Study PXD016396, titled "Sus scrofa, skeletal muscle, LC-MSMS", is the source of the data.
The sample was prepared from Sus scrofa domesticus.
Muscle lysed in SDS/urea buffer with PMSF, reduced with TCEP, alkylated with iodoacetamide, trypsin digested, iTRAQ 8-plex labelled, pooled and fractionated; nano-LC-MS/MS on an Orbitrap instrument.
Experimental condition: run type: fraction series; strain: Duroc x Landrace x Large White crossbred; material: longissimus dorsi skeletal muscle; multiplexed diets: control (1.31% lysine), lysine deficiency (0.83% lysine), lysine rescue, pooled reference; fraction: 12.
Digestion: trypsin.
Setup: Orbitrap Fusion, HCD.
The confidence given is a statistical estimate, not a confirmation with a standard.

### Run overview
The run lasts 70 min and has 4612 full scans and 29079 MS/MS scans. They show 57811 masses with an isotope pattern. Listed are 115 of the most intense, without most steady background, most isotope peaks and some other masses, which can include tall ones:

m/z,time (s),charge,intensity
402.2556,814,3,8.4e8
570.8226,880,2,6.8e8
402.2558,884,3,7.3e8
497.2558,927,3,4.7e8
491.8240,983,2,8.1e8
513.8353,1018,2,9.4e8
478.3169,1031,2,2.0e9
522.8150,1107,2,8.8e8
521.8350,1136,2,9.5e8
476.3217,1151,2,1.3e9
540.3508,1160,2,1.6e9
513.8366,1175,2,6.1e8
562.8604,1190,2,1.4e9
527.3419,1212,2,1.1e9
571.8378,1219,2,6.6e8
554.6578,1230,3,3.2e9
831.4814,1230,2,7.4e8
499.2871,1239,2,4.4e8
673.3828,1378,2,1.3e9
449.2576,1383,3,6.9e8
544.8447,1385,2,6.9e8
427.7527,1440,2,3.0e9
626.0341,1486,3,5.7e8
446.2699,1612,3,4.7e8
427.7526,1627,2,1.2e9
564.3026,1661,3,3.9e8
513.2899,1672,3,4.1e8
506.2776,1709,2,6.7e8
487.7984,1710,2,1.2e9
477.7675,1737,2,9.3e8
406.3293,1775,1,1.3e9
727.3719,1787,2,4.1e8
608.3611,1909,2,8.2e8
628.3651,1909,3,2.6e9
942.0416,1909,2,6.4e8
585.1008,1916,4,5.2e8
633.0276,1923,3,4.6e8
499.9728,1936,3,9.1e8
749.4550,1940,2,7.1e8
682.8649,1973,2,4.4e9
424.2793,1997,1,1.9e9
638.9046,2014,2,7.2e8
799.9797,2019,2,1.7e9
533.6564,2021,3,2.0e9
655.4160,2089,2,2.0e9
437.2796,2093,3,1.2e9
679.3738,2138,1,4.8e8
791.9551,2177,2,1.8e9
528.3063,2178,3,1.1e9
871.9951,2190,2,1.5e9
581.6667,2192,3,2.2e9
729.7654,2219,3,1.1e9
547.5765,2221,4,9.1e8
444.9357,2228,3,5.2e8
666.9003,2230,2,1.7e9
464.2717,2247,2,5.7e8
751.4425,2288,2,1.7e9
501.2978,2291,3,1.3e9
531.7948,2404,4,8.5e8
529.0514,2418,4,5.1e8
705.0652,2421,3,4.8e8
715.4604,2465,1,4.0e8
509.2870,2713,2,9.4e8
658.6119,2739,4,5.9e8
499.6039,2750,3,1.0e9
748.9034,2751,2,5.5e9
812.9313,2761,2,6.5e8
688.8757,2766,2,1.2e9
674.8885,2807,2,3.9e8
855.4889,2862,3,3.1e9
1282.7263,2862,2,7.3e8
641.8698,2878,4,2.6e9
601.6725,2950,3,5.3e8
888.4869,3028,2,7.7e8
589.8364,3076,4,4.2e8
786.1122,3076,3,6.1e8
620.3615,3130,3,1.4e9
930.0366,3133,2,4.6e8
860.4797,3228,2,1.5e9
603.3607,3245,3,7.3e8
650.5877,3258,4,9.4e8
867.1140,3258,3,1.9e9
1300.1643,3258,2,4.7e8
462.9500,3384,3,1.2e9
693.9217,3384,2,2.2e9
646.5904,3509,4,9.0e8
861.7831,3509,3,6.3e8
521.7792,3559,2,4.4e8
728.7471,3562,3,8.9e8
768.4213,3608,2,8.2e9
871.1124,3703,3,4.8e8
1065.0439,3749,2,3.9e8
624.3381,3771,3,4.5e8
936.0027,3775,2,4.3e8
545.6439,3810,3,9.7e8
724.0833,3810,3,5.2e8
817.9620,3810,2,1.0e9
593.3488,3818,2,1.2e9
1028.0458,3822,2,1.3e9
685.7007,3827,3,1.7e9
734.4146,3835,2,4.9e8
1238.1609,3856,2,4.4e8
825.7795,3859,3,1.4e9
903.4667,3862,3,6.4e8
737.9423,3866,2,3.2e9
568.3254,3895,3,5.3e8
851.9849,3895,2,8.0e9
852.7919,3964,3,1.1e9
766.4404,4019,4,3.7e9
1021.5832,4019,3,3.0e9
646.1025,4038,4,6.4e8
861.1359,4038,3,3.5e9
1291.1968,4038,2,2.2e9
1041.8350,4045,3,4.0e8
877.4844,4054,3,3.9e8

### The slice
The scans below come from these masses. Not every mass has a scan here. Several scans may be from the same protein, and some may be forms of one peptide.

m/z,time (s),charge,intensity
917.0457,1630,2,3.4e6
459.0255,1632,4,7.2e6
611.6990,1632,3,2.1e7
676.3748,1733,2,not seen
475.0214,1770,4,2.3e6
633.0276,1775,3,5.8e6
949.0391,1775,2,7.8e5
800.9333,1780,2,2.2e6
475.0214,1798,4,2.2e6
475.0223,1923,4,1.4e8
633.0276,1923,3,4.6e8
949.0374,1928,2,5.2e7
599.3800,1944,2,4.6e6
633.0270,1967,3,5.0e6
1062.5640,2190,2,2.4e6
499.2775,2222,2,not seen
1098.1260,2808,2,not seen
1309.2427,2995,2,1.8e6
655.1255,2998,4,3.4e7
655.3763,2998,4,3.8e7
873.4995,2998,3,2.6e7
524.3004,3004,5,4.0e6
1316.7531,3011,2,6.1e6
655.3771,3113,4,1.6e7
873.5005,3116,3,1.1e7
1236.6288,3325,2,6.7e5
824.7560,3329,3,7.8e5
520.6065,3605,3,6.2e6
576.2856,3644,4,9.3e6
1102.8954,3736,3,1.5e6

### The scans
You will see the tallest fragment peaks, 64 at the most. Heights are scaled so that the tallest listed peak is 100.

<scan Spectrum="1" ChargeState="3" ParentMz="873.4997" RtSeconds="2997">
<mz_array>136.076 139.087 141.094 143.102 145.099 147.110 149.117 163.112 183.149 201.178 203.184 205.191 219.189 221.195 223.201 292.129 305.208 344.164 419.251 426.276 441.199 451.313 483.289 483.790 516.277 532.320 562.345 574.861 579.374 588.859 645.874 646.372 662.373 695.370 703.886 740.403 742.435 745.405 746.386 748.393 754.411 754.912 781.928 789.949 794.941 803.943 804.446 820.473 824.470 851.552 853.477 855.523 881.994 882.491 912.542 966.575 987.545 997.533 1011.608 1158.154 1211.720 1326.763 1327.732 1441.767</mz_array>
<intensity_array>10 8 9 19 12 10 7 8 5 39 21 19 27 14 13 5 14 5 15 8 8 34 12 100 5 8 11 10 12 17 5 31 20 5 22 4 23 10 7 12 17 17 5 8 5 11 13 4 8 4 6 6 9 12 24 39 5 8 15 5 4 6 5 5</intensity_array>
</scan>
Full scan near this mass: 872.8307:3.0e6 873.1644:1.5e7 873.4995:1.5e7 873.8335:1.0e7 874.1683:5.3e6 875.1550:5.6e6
Suggested sequence: (itraq8)-NK(itraq8)DPLN(deam)DTVVGLYQK(itraq8) selected as M+1
Confidence: 90%
Source protein: Myosin-2 (MYH2, Q9TV63)
Matched peaks: 483.790 -> b3^2, 966.575 -> b3, 451.313 -> y1, 646.372 -> b6^2, 912.542 -> y5, 742.435 -> y3, 703.886 -> b7^2, 754.912 -> b8^2 isotope, 754.411 -> b8^2, 588.859 -> b5^2, 1011.608 -> y6, 419.251 -> b1, 305.208 -> tag ion, 804.446 -> b9^2 isotope, 579.374 -> y2, 882.491 -> b11^2 isotope, 562.345 -> y2-NH3, 803.943 -> b9^2, 136.076 -> Y immonium, 745.405 -> b8-H2O^2, 881.994 -> b11^2, 532.320 -> b4^2, 426.276 -> b2^2, 441.199 -> internal DPLN(deam), 853.477 -> b10^2, 855.523 -> y4, 1326.763 -> y9, 292.129 -> internal YQ, 794.941 -> b9-H2O^2, 1441.767 -> y10, 695.370 -> b7-NH3^2, 1211.720 -> y8, 851.552 -> b2

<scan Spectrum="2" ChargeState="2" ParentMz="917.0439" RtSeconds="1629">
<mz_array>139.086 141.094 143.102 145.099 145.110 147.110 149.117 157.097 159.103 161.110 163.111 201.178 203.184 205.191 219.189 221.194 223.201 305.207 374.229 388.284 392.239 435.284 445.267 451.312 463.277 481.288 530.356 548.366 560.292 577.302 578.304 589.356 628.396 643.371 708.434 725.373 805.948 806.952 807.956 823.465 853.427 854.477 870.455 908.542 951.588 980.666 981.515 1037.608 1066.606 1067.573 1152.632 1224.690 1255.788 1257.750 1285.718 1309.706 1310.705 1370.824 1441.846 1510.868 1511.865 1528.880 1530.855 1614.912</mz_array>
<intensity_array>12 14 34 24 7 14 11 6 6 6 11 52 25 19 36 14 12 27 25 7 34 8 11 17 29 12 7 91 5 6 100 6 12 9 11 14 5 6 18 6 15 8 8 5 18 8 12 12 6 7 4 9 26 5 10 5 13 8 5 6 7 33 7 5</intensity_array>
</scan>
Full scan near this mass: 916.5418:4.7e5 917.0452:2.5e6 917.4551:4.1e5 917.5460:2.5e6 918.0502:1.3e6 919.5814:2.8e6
Suggested sequence: (itraq8)-SAN(deam)FQK(itraq8)PK(itraq8)
Confidence: 99%
Source protein: Myosin-2 (MYH2, Q9TV63)
Matched peaks: 578.304 -> b3, 548.366 -> y2, 392.239 -> b1, 463.277 -> b2, 305.207 -> tag ion, 1255.788 -> y5, 451.312 -> y1, 853.427 -> b5, 725.373 -> b4, 628.396 -> y5^2, 445.267 -> b2-H2O, 1285.718 -> b6, 643.371 -> b6^2, 435.284 -> a2, 980.666 -> y3, 1370.824 -> y6, 530.356 -> y2-H2O, 560.292 -> b3-H2O, 908.542 -> precursor-NH3^2, 1441.846 -> y7

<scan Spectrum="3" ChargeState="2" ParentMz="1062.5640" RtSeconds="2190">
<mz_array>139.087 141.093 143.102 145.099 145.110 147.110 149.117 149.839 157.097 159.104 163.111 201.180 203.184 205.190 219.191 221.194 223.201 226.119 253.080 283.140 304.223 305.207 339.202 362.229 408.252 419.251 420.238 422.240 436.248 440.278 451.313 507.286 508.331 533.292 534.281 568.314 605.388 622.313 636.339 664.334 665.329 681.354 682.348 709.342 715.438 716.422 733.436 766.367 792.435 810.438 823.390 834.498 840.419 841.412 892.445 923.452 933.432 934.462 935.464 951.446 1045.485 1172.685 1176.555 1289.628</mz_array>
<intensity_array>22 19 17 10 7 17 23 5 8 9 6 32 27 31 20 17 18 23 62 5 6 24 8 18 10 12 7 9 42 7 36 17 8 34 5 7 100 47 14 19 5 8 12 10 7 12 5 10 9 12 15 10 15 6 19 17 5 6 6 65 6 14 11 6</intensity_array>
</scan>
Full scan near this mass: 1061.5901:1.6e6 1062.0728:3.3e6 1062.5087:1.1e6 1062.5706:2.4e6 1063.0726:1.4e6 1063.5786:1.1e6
Suggested sequence: (itraq8)-MADSGGQPQLTQPGK(itraq8) selected as M+1
Confidence: 99%
Source protein: Protein NDRG2 (NDRG2, A0A4X1UXH8)
Matched peaks: 605.388 -> y3, 951.446 -> b7, 622.313 -> b3, 436.248 -> b1, 451.313 -> y1, 507.286 -> b2, 923.452 -> a7, 823.390 -> b6, 1172.685 -> y8, 716.422 -> y4-NH3, 1176.555 -> b9, 766.367 -> b5, 408.252 -> a1, 709.342 -> b4, 834.498 -> y5, 339.202 -> internal PQL, 508.331 -> y2, 681.354 -> a4, 715.438 -> y4-H2O, 1289.628 -> b10, 933.432 -> b7-H2O, 733.436 -> y4, 283.140 -> internal GQP

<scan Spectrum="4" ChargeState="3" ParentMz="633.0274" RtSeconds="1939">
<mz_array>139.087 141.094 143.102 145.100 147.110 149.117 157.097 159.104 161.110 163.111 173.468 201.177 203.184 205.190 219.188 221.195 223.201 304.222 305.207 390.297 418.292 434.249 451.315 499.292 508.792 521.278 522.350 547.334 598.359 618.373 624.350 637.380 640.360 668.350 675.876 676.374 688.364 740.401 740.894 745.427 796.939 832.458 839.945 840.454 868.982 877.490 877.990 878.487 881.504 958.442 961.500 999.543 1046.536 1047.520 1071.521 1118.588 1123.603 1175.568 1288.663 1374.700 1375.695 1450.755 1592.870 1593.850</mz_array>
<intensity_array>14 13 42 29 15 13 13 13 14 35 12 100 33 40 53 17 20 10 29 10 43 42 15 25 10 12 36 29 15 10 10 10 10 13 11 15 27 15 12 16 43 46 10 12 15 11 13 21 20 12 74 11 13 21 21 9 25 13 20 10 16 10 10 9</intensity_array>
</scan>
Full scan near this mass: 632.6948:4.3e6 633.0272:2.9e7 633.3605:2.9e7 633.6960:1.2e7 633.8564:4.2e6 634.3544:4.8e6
Suggested sequence: (itraq8)-IEAQNRPFDAK(itraq8)
Confidence: 99%
Source protein: Myosin-2 (MYH2, Q9TV63)
Matched peaks: 418.292 -> b1, 522.350 -> y2, 547.334 -> b2, 688.364 -> b9^2, 881.504 -> y5, 676.374 -> y9^2 isotope, 451.315 -> y1, 740.401 -> y10^2, 999.543 -> b6-NH3, 675.876 -> y9^2, 618.373 -> b3, 637.380 -> y3, 508.792 -> b6^2, 390.297 -> a1, 640.360 -> y8^2

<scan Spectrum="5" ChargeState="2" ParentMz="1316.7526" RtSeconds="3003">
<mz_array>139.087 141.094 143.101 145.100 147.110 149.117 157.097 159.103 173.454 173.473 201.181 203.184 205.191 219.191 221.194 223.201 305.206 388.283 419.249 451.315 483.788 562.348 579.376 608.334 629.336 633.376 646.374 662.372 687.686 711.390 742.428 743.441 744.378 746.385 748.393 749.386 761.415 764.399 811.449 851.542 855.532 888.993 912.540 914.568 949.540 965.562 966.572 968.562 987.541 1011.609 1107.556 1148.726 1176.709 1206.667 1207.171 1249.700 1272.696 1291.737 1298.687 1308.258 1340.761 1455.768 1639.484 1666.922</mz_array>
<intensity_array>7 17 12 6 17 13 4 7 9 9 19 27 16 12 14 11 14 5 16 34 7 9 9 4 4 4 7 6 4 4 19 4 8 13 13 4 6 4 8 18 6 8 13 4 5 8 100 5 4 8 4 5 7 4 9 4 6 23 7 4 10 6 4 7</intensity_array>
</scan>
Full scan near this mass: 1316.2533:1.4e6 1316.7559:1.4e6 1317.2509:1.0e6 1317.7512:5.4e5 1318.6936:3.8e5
Suggested sequence: (itraq8)-NK(itraq8)DP(ox)LNDTVVGLYQK(itraq8)
Confidence: 55%
Source protein: Myosin-2 (MYH2, Q9TV63), if the peptide is right
Matched peaks: 966.572 -> b3, 451.315 -> y1, 742.428 -> y3, 851.542 -> b2, 419.249 -> b1, 912.540 -> y5, 579.376 -> y2, 562.348 -> y2-NH3, 1011.609 -> y6, 811.449 -> b9^2, 1666.922 -> y12, 855.532 -> y4, 949.540 -> b3-NH3, 711.390 -> b7^2, 1308.258 -> precursor-NH3^2

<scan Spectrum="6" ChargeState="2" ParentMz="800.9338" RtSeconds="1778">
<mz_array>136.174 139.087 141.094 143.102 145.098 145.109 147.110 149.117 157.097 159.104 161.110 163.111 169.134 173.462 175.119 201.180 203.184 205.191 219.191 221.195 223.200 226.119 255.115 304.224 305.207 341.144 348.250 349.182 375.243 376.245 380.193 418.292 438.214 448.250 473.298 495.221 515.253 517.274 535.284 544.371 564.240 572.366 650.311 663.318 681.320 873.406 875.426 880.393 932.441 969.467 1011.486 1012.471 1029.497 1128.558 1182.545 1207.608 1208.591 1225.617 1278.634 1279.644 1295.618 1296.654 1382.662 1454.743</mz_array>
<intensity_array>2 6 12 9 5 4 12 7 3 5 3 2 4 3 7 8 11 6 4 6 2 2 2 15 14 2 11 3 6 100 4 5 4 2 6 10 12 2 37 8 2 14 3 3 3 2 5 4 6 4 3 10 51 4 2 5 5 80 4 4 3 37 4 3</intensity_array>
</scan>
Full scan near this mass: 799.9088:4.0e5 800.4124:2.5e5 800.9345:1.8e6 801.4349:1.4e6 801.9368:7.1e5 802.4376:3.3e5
Suggested sequence: (itraq8)-APVPGPQDSVSSR
Confidence: 99%
Source protein: Stomatin-like protein 2, mitochondrial (STOML2, A0A8D1LTP0)
Matched peaks: 376.245 -> b1, 1225.617 -> y12, 1029.497 -> y10, 535.284 -> y5, 572.366 -> b3, 515.253 -> y10^2, 348.250 -> a1, 495.221 -> internal PGPQD, 1012.471 -> y10-NH3, 544.371 -> a3, 175.119 -> y1, 932.441 -> y9, 473.298 -> b2, 1207.608 -> y12-H2O, 1208.591 -> y12-NH3, 875.426 -> y8, 380.193 -> internal PGPQ, 438.214 -> y8^2, 1128.558 -> y11, 650.311 -> y6, 349.182 -> y3, 1011.486 -> y10-H2O, 226.119 -> internal PQ, 517.274 -> y5-H2O, 448.250 -> y4, 341.144 -> internal PQD

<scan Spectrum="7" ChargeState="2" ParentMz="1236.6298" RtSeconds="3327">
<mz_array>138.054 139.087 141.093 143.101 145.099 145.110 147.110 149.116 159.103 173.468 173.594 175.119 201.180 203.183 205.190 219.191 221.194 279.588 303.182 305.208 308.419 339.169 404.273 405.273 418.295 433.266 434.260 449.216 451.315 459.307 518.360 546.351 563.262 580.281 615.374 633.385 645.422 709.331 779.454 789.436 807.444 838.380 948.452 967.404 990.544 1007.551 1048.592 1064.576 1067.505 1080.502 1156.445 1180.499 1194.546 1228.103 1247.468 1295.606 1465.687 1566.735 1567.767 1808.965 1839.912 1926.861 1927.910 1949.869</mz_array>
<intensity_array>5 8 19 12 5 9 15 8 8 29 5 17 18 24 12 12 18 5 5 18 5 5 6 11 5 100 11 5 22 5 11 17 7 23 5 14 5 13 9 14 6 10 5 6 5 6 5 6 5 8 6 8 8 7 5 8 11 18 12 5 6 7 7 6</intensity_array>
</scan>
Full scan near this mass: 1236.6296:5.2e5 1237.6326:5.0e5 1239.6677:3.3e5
Suggested sequence: (itraq8)-QLSSSVTGLTNIEEENYQR
Confidence: 99%
Source protein: Ras GTPase-activating-like protein IQGAP1 (ZNF774, A0A8D1QUC7)
Matched peaks: 433.266 -> b1, 580.281 -> y4, 1566.735 -> y13, 546.351 -> b2, 175.119 -> y1, 789.436 -> b5-H2O, 633.385 -> b3, 709.331 -> y5, 1465.687 -> y12, 405.273 -> a1, 518.360 -> a2, 838.380 -> y6, 779.454 -> a5, 1080.502 -> y8, 1194.546 -> y9, 1295.606 -> y10, 563.262 -> y4-NH3, 1228.103 -> precursor-NH3^2, 967.404 -> y7, 807.444 -> b5, 1007.551 -> b7, 1064.576 -> b8, 449.216 -> y3-NH3, 990.544 -> b7-NH3, 615.374 -> b3-H2O, 303.182 -> y2

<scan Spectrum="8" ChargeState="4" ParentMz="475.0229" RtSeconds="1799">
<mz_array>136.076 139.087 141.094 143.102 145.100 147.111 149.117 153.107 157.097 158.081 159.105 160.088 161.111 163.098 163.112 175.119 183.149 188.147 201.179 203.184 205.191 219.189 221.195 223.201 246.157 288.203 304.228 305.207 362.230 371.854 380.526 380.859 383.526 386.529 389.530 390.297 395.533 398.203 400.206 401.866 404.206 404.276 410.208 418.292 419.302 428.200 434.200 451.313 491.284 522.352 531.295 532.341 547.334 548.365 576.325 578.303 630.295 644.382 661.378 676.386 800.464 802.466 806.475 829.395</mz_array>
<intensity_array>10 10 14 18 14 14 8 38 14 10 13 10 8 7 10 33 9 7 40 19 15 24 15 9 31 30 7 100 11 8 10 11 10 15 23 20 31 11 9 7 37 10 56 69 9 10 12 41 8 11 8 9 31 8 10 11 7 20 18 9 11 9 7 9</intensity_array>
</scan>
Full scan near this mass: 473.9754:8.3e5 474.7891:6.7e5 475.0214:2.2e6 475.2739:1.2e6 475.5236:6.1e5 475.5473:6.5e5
Same neutral mass as scan 4, in a different charge state, but 2 min earlier. Shared peaks include that scan's b1, b2, y1 and y2.
Suggested sequence: (itraq8)-IEAQNRPFDAK(itraq8)
Confidence: 98%
Source protein: Myosin-2 (MYH2, Q9TV63)
Matched peaks: 305.207 -> tag ion, 418.292 -> b1, 451.313 -> y1, 547.334 -> b2, 390.297 -> a1, 522.352 -> y2, 576.325 -> y7^2

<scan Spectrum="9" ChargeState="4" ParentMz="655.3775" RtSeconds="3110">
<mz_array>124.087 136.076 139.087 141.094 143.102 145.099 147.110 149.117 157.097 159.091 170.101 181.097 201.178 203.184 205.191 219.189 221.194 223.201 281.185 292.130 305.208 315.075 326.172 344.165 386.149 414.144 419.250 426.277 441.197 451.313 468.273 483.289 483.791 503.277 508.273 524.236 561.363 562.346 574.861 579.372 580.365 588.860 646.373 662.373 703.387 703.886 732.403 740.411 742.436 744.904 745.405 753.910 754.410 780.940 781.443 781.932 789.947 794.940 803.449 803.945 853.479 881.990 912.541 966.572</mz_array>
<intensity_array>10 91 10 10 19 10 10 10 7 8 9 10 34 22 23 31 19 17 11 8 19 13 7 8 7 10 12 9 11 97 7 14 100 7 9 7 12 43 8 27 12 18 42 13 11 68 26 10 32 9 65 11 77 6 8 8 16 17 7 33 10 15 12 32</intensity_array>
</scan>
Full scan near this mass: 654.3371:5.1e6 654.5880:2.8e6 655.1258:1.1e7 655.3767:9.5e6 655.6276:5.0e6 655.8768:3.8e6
Suggested sequence: (itraq8)-NK(itraq8)DPLN(deam)DTVVGLYQK(itraq8) selected as M+1
Confidence: 90%
Source protein: Myosin-2 (MYH2, Q9TV63)
Matched peaks: 483.791 -> b3^2, 451.313 -> y1, 136.076 -> Y immonium, 754.410 -> b8^2, 703.886 -> b7^2, 745.405 -> b8-H2O^2, 562.346 -> y2-NH3, 646.373 -> b6^2, 803.945 -> b9^2, 742.436 -> y3, 966.572 -> b3, 579.372 -> y2, 588.860 -> b5^2, 794.940 -> b9-H2O^2, 881.990 -> b11^2, 561.363 -> y2-H2O, 912.541 -> y5, 419.250 -> b1, 441.197 -> internal DPLN(deam), 853.479 -> b10^2, 426.277 -> b2^2, 292.130 -> internal YQ, 157.097 -> internal VG

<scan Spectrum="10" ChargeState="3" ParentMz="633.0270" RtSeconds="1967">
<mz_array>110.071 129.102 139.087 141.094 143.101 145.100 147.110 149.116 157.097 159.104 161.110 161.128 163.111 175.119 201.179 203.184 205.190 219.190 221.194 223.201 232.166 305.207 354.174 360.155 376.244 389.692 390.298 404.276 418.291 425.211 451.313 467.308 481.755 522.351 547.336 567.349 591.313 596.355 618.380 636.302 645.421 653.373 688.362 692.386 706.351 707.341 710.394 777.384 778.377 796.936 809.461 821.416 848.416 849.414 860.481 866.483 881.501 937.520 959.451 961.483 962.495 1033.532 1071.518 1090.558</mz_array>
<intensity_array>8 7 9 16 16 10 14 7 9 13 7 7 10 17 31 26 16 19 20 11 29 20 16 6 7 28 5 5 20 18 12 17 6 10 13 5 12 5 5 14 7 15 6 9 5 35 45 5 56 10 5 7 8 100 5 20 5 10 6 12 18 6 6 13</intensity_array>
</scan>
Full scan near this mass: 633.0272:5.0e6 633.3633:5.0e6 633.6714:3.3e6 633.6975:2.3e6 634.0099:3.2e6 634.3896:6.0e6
Same precursor as scan 4 and at about the same time. The peaks in common include scan 4's b1, b2, b3, b9^2, y1, y2 and y5.
Suggested sequence: (itraq8)-IEAQNRPFDAK(itraq8)
Confidence: 90%
Source protein: Myosin-2 (MYH2, Q9TV63)
Matched peaks: 418.291 -> b1, 547.336 -> b2, 451.313 -> y1, 522.351 -> y2, 688.362 -> b9^2, 860.481 -> b5, 881.501 -> y5, 390.298 -> a1, 618.380 -> b3

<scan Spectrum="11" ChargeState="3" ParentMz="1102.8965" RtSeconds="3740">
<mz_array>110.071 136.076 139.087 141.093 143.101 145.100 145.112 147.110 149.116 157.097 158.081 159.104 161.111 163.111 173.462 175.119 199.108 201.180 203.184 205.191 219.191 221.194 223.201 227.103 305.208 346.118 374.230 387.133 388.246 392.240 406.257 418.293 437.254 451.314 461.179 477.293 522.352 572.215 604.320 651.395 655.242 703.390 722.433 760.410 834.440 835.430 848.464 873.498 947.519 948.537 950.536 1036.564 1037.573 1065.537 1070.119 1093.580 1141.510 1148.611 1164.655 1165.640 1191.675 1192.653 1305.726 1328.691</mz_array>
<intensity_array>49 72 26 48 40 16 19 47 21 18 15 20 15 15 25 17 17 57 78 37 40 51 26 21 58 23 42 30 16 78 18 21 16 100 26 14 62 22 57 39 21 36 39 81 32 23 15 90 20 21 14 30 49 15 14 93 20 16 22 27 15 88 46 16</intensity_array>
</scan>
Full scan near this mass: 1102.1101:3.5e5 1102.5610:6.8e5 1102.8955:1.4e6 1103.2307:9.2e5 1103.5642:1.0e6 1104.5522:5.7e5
Suggested sequence: (itraq8)-SPDVGLYGVIPEC(cam)GQTYQSDLAEAK(itraq8) selected as M+1
Confidence: 98%
Source protein: Ras GTPase-activating-like protein IQGAP1 (ZNF774, A0A8D1QUC7)
Matched peaks: 451.314 -> y1, 1093.580 -> b8, 873.498 -> b6, 1192.653 -> b9, 760.410 -> b5, 392.240 -> b1, 136.076 -> Y immonium, 522.352 -> y2, 604.320 -> b3, 1037.573 -> y7, 1305.726 -> b10, 722.433 -> y4, 651.395 -> y3, 703.390 -> b4, 387.133 -> internal PEC(cam), 1036.564 -> b7, 1165.640 -> y8, 346.118 -> internal C(cam)GQ, 1164.655 -> a9, 227.103 -> internal PE, 157.097 -> internal VG, 199.108 -> internal PE-CO, 1328.691 -> y9, 1148.611 -> y8-NH3, 950.536 -> y6

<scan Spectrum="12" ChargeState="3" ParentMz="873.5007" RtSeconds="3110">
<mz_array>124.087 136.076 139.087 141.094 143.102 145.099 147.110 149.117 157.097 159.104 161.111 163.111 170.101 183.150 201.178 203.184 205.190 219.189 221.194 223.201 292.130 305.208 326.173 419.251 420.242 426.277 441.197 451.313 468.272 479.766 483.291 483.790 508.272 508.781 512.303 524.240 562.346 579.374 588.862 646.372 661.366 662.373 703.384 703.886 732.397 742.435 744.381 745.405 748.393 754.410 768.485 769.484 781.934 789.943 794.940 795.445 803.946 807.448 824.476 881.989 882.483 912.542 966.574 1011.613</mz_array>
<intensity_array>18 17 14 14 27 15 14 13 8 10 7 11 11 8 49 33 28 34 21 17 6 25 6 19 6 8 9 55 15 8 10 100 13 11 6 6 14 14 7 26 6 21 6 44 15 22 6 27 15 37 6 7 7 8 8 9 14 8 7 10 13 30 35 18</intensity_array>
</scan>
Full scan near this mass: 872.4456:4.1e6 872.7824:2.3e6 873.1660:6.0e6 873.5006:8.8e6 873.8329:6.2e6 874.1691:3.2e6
Suggested sequence: (itraq8)-NK(itraq8)DPLN(deam)DTVVGLYQK(itraq8) selected as M+1
Confidence: 90%
Source protein: Myosin-2 (MYH2, Q9TV63)
Matched peaks: 483.790 -> b3^2, 451.313 -> y1, 703.886 -> b7^2, 754.410 -> b8^2, 966.574 -> b3, 912.542 -> y5, 745.405 -> b8-H2O^2, 646.372 -> b6^2, 742.435 -> y3, 419.251 -> b1, 1011.613 -> y6, 136.076 -> Y immonium, 803.946 -> b9^2, 562.346 -> y2-NH3, 579.374 -> y2, 881.989 -> b11^2, 795.445 -> b9-H2O^2 isotope, 441.197 -> internal DPLN(deam), 157.097 -> internal VG, 794.940 -> b9-H2O^2, 426.277 -> b2^2, 588.862 -> b5^2, 292.130 -> internal YQ

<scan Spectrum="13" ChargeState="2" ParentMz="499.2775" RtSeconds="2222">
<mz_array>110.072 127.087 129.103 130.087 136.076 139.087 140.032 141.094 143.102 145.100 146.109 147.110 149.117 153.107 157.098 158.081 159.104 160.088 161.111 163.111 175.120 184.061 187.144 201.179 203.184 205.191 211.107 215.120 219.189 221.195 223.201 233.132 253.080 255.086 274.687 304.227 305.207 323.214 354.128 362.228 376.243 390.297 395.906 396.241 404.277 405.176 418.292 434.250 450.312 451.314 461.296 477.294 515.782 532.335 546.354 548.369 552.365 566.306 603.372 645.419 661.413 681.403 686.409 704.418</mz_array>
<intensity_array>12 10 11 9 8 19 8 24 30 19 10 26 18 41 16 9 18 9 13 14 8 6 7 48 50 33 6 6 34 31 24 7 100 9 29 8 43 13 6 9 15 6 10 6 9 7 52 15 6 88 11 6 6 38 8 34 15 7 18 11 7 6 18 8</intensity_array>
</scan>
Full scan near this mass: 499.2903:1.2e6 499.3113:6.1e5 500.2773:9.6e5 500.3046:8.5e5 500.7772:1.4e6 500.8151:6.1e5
Suggested sequence: unidentified

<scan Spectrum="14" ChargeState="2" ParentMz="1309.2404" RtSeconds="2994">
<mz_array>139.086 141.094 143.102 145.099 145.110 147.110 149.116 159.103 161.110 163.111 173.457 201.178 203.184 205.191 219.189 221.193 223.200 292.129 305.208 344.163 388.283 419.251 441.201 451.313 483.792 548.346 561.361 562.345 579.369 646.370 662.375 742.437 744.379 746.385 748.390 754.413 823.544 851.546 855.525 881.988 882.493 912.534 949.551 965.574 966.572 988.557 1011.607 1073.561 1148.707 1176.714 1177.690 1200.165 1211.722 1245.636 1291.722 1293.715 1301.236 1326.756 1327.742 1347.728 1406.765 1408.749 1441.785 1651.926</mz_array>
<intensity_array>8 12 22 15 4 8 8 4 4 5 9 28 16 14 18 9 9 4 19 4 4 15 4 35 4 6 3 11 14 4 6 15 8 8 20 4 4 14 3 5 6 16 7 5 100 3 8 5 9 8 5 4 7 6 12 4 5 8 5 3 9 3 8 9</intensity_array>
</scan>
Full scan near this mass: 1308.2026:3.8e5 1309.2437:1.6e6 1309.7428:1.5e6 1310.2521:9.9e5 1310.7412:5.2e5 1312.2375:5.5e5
Suggested sequence: (itraq8)-NK(itraq8)DPLN(deam)DTVVGLYQK(itraq8)
Confidence: 99%
Source protein: Myosin-2 (MYH2, Q9TV63)
Matched peaks: 966.572 -> b3, 451.313 -> y1, 912.534 -> y5, 742.437 -> y3, 419.251 -> b1, 851.546 -> b2, 579.369 -> y2, 1291.722 -> b6, 562.345 -> y2-NH3, 1651.926 -> y12, 1406.765 -> b7, 1176.714 -> b5, 1326.756 -> y9, 1441.785 -> y10, 1011.607 -> y6, 1211.722 -> y8, 949.551 -> b3-NH3, 882.493 -> b11^2 isotope, 881.988 -> b11^2, 292.129 -> internal YQ, 754.413 -> b8^2, 823.544 -> a2, 855.525 -> y4, 561.361 -> y2-H2O

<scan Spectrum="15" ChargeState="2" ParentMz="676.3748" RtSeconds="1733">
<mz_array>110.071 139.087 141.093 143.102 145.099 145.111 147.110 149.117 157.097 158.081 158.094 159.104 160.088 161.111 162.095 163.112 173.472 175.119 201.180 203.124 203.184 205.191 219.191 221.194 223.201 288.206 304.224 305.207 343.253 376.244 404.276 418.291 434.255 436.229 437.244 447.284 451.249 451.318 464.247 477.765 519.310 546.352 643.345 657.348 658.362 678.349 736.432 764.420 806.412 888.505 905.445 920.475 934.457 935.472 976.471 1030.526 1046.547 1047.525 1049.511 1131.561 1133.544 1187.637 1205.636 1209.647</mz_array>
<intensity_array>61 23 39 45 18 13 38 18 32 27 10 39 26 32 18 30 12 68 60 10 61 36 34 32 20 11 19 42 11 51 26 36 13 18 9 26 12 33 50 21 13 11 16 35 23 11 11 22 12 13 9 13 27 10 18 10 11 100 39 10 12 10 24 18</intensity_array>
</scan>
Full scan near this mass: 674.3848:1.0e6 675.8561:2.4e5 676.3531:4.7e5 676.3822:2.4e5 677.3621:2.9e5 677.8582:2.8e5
Suggested sequence: (itraq8)-LQQVDTSTR
Confidence: 70%
Source protein: Keratin, type II cytoskeletal 1 (KRT1, P04264, Homo sapiens) (or a close relative), a common contaminant, if the peptide is right
Matched peaks: 175.119 -> y1, 464.247 -> y4, 418.291 -> b1, 934.457 -> y8, 888.505 -> b5, 806.412 -> y7, 546.352 -> b2, 678.349 -> y6, 158.094 -> y1-NH3

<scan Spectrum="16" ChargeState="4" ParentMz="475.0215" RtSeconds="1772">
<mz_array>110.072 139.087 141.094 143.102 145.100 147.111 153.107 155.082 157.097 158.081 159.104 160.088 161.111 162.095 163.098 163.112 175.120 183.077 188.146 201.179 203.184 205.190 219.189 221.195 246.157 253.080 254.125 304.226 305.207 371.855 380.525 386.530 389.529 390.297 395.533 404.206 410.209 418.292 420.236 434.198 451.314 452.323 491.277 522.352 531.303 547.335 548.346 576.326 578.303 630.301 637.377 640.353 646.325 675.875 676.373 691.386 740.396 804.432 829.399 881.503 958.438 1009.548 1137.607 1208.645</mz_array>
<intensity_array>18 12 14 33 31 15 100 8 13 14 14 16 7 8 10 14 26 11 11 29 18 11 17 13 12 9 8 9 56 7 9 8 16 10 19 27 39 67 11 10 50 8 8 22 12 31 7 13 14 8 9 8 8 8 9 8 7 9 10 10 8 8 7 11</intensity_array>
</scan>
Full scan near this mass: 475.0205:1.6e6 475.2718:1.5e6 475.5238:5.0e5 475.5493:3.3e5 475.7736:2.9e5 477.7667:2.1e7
The same neutral mass as scan 10, in a different charge state, but 3 min earlier. The peaks in common include that scan's b1, b2, y1, y2 and y5.
Suggested sequence: (itraq8)-IEAQNRPFDAK(itraq8)
Confidence: 99%
Source protein: Myosin-2 (MYH2, Q9TV63)
Matched peaks: 418.292 -> b1, 451.314 -> y1, 547.335 -> b2, 522.352 -> y2, 576.326 -> y7^2, 390.297 -> a1, 881.503 -> y5, 676.373 -> y9^2 isotope, 637.377 -> y3, 675.875 -> y9^2, 640.353 -> y8^2, 740.396 -> y10^2

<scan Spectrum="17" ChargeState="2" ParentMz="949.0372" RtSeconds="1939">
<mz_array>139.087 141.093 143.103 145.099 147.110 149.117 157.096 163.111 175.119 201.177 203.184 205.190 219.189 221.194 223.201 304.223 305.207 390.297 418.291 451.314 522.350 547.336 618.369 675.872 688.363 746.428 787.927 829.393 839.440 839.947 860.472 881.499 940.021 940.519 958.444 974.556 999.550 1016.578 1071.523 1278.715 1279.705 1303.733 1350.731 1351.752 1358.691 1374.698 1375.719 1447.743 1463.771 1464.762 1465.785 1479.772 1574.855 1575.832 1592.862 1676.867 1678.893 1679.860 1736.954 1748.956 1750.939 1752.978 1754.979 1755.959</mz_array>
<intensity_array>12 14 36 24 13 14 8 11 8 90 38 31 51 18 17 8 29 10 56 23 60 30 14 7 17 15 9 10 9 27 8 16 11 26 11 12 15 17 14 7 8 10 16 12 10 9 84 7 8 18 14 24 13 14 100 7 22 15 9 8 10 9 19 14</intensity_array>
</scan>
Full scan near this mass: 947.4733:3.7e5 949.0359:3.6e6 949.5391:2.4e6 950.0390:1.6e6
Same neutral mass as scan 4, in a different charge state and at about the same time. Recurring here: scan 4's b1, b2, b3, b9^2, y1, y2, y5 and y9^2.
Suggested sequence: (itraq8)-IEAQNRPFDAK(itraq8)
Confidence: 99%
Source protein: Myosin-2 (MYH2, Q9TV63)
Matched peaks: 1375.719 -> b9, 522.350 -> y2, 418.291 -> b1, 547.336 -> b2, 940.519 -> precursor-NH3^2, 1479.772 -> y10, 451.314 -> y1, 1016.578 -> b6, 688.363 -> b9^2, 1350.731 -> y9, 881.499 -> y5, 746.428 -> b4, 999.550 -> b6-NH3, 618.369 -> b3, 940.021 -> precursor-H2O^2, 1358.691 -> b9-NH3, 390.297 -> a1, 860.472 -> b5, 1279.705 -> y8, 675.872 -> y9^2

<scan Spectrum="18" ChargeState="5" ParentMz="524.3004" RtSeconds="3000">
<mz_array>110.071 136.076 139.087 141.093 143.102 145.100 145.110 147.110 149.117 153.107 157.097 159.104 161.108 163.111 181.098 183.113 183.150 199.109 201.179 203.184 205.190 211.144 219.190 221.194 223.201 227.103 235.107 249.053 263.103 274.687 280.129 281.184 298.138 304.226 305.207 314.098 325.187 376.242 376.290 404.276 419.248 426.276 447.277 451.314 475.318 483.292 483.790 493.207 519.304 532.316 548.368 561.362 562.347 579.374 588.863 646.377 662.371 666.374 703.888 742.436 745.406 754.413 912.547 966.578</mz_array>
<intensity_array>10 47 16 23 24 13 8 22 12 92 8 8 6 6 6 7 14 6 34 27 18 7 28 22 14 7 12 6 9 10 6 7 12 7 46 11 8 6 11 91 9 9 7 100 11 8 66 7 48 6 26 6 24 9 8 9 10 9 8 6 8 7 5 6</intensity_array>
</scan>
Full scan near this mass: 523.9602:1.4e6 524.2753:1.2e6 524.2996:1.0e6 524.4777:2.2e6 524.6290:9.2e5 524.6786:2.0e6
Same neutral mass as scan 14, in a different charge state and at about the same time. The peaks in common include that scan's b1, b3, b8^2, y1, y2, y3 and y5.
Suggested sequence: (itraq8)-NK(itraq8)DPLN(deam)DTVVGLYQK(itraq8)
Confidence: 98%
Source protein: Myosin-2 (MYH2, Q9TV63)
Matched peaks: 451.314 -> y1, 483.790 -> b3^2, 136.076 -> Y immonium, 562.347 -> y2-NH3, 579.374 -> y2, 426.276 -> b2^2, 419.248 -> b1, 646.377 -> b6^2, 745.406 -> b8-H2O^2, 703.888 -> b7^2, 588.863 -> b5^2, 754.413 -> b8^2, 742.436 -> y3, 532.316 -> b4^2, 561.362 -> y2-H2O, 966.578 -> b3, 912.547 -> y5

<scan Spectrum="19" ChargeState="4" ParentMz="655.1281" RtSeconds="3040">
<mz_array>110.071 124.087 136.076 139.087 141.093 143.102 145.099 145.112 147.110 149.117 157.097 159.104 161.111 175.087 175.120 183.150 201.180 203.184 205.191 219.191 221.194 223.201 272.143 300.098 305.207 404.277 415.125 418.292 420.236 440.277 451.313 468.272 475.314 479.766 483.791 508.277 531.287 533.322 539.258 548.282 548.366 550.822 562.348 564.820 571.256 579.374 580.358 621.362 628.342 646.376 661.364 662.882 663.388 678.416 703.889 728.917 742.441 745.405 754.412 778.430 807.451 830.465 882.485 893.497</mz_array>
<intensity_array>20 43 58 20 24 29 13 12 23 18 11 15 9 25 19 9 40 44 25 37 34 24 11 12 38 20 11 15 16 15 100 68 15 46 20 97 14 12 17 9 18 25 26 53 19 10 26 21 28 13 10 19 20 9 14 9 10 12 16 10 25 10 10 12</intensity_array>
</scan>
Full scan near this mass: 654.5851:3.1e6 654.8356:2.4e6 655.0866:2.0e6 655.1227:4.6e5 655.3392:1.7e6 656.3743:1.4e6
Same neutral mass as scan 14, in a different charge state. A modification may sit on another residue here, which would move the fragments between the two sites. Recurring here: scan 14's b8^2, y1, y2 and y3.
Suggested sequence: (itraq8)-N(deam)K(itraq8)DPLNDTVVGLYQK(itraq8)
Confidence: 75%
Close rivals: (itraq8)-NK(itraq8)DPLN(deam)DTVVGLYQK(itraq8) (confidence 20%)
The peaks do not settle the modification site.
Source protein: Myosin-2 (MYH2, Q9TV63)
Matched peaks, taking the likeliest candidate: 451.313 -> y1, 136.076 -> Y immonium, 562.348 -> y2-NH3, 420.236 -> b1, 754.412 -> b8^2, 703.889 -> b7^2, 646.376 -> b6^2, 745.405 -> b8-H2O^2, 742.441 -> y3, 579.374 -> y2

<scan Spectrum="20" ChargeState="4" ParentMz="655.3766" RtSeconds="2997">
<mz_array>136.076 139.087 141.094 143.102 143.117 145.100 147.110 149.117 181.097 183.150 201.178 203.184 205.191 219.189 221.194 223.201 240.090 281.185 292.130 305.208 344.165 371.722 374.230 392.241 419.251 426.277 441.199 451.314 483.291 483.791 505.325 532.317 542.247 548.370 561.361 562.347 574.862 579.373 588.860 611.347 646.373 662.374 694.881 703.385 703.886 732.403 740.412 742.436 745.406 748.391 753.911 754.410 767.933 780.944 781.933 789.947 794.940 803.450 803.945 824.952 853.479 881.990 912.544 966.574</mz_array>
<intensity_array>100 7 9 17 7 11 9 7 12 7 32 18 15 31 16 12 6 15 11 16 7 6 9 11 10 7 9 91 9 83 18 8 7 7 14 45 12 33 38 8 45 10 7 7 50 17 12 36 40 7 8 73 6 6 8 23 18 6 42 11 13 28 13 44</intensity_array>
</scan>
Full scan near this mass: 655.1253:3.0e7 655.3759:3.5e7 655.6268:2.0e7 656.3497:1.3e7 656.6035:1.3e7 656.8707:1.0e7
Suggested sequence: (itraq8)-NK(itraq8)DPLN(deam)DTVVGLYQK(itraq8) selected as M+1
Confidence: 90%
Source protein: Myosin-2 (MYH2, Q9TV63)
Matched peaks: 136.076 -> Y immonium, 451.314 -> y1, 483.791 -> b3^2, 754.410 -> b8^2, 703.886 -> b7^2, 562.347 -> y2-NH3, 646.373 -> b6^2, 966.574 -> b3, 803.945 -> b9^2, 745.406 -> b8-H2O^2, 588.860 -> b5^2, 742.436 -> y3, 579.373 -> y2, 881.990 -> b11^2, 794.940 -> b9-H2O^2, 561.361 -> y2-H2O, 853.479 -> b10^2, 912.544 -> y5, 292.130 -> internal YQ, 419.251 -> b1, 532.317 -> b4^2, 426.277 -> b2^2, 694.881 -> b7-H2O^2, 371.722 -> y3^2

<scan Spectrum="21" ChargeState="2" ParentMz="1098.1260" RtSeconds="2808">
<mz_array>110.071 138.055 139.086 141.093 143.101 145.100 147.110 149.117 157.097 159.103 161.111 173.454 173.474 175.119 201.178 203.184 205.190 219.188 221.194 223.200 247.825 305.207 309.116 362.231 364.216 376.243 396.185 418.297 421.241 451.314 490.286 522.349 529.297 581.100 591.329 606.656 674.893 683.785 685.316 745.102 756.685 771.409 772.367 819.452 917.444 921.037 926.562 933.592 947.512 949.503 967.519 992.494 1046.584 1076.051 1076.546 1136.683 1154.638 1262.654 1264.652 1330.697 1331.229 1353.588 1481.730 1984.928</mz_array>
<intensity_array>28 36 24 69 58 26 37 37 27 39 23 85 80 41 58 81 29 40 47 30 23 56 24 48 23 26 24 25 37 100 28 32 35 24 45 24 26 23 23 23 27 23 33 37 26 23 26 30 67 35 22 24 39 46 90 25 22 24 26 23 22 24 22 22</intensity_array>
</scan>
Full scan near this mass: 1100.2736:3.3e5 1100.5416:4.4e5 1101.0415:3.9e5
Suggested sequence: (itraq8)-GQTVEQVTN(deam)AVGALAK(itraq8)
Confidence: 85%
Source protein: Myosin-2 (MYH2, Q9TV63)
Matched peaks: 451.314 -> y1, 947.512 -> b6, 305.207 -> tag ion, 362.231 -> b1, 591.329 -> b3, 1046.584 -> b7, 819.452 -> b5, 522.349 -> y2, 933.592 -> y7, 490.286 -> b2, 1262.654 -> b9

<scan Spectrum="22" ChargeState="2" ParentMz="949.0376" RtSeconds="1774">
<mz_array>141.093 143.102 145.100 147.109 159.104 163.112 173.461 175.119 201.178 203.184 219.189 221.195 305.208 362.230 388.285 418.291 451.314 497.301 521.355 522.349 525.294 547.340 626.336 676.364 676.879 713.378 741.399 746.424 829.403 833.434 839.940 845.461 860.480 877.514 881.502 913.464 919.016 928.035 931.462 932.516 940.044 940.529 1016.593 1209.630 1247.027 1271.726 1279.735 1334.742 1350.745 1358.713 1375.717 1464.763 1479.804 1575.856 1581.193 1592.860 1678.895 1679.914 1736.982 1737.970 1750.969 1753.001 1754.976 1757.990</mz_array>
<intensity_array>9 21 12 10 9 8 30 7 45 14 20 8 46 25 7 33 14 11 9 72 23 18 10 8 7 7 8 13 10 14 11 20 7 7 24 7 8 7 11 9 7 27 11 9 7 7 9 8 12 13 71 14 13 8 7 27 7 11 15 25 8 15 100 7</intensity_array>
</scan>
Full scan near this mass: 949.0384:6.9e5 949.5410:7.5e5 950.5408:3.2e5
Same neutral mass as scan 4, at another charge, but 3 min earlier. The peaks in common include that scan's b1, b2, y1, y2 and y5.
Suggested sequence: (itraq8)-IEAQNRPFDAK(itraq8)
Confidence: 99%
Source protein: Myosin-2 (MYH2, Q9TV63)
Matched peaks: 522.349 -> y2, 1375.717 -> b9, 418.291 -> b1, 940.529 -> precursor-NH3^2, 881.502 -> y5, 547.340 -> b2, 451.314 -> y1, 1479.804 -> y10, 1358.713 -> b9-NH3, 746.424 -> b4, 1350.745 -> y9, 1016.593 -> b6, 940.044 -> precursor-H2O^2, 860.480 -> b5

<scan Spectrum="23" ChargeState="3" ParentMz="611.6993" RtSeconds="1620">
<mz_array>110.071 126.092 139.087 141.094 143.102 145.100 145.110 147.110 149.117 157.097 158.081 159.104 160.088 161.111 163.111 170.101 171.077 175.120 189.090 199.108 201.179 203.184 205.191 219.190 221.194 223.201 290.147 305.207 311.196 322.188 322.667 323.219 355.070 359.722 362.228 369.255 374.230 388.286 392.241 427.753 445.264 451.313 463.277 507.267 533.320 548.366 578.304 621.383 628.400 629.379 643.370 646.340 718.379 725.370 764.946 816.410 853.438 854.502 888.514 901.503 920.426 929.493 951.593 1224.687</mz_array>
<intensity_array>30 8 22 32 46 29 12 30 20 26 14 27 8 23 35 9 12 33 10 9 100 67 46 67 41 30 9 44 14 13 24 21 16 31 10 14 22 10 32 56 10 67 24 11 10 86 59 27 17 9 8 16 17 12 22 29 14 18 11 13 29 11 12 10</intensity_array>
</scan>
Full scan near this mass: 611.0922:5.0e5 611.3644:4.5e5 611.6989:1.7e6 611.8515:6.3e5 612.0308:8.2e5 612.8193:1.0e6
The same neutral mass as scan 2, at another charge and at about the same time. Shared peaks include scan 2's b2, b3, b4, b5, b6^2, y1, y2 and y5^2.
Suggested sequence: (itraq8)-SAN(deam)FQK(itraq8)PK(itraq8)
Confidence: 99%
Source protein: Myosin-2 (MYH2, Q9TV63)
Matched peaks: 548.366 -> y2, 451.313 -> y1, 578.304 -> b3, 305.207 -> tag ion, 392.241 -> b1, 463.277 -> b2, 628.400 -> y5^2, 853.438 -> b5, 725.370 -> b4, 445.264 -> b2-H2O, 643.370 -> b6^2

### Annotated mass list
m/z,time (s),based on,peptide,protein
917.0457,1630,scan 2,(itraq8)-SAN(deam)FQK(itraq8)PK(itraq8),MYH2
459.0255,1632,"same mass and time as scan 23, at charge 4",(itraq8)-SAN(deam)FQK(itraq8)PK(itraq8),MYH2
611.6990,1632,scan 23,(itraq8)-SAN(deam)FQK(itraq8)PK(itraq8),MYH2
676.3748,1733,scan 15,(itraq8)-LQQVDTSTR (uncertain),"KRT1 of Homo sapiens (or a close relative), a contaminant, if the peptide is right"
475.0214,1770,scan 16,(itraq8)-IEAQNRPFDAK(itraq8),MYH2
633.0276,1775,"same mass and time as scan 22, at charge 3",(itraq8)-IEAQNRPFDAK(itraq8),MYH2
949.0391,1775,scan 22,(itraq8)-IEAQNRPFDAK(itraq8),MYH2
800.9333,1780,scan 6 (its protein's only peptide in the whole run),(itraq8)-APVPGPQDSVSSR,STOML2 (rests on one peptide)
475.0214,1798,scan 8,(itraq8)-IEAQNRPFDAK(itraq8),MYH2
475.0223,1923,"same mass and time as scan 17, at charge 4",(itraq8)-IEAQNRPFDAK(itraq8),MYH2
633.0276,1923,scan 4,(itraq8)-IEAQNRPFDAK(itraq8),MYH2
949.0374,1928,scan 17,(itraq8)-IEAQNRPFDAK(itraq8),MYH2
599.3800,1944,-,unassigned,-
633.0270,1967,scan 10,(itraq8)-IEAQNRPFDAK(itraq8),MYH2
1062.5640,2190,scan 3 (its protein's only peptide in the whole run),(itraq8)-MADSGGQPQLTQPGK(itraq8) selected as M+1,NDRG2 (rests on one peptide)
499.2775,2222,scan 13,unassigned,-
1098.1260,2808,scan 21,(itraq8)-GQTVEQVTN(deam)AVGALAK(itraq8),MYH2
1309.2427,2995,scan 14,(itraq8)-NK(itraq8)DPLN(deam)DTVVGLYQK(itraq8),MYH2
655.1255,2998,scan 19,(itraq8)-N(deam)K(itraq8)DPLNDTVVGLYQK(itraq8) (site uncertain),MYH2
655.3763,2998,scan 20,(itraq8)-NK(itraq8)DPLN(deam)DTVVGLYQK(itraq8) selected as M+1,MYH2
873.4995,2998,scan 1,(itraq8)-NK(itraq8)DPLN(deam)DTVVGLYQK(itraq8) selected as M+1,MYH2
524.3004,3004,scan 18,(itraq8)-NK(itraq8)DPLN(deam)DTVVGLYQK(itraq8),MYH2
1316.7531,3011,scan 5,(itraq8)-NK(itraq8)DP(ox)LNDTVVGLYQK(itraq8) (uncertain),"MYH2, if the peptide is right"
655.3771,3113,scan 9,(itraq8)-NK(itraq8)DPLN(deam)DTVVGLYQK(itraq8) selected as M+1,MYH2
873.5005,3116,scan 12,(itraq8)-NK(itraq8)DPLN(deam)DTVVGLYQK(itraq8) selected as M+1,MYH2
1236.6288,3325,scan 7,(itraq8)-QLSSSVTGLTNIEEENYQR,ZNF774
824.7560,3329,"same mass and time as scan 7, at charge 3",(itraq8)-QLSSSVTGLTNIEEENYQR,ZNF774
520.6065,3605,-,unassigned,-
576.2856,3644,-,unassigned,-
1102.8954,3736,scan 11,(itraq8)-SPDVGLYGVIPEC(cam)GQTYQSDLAEAK(itraq8) selected as M+1,ZNF774

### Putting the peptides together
- Scans 1, 2, 4, 8, 9, 10, 12, 14, 16, 17, 18, 19, 20, 21, 22 and 23: 4 peptides of Myosin-2 (MYH2, Q9TV63). These scans cover residues 25-35, 417-432, 563-570 and 600-614 of its 1939 residues. Scan 5 may belong here too.
- Scans 7 and 11: 2 peptides of Ras GTPase-activating-like protein IQGAP1 (ZNF774, A0A8D1QUC7). These scans cover residues 530-548 and 700-724 of its 1709 residues.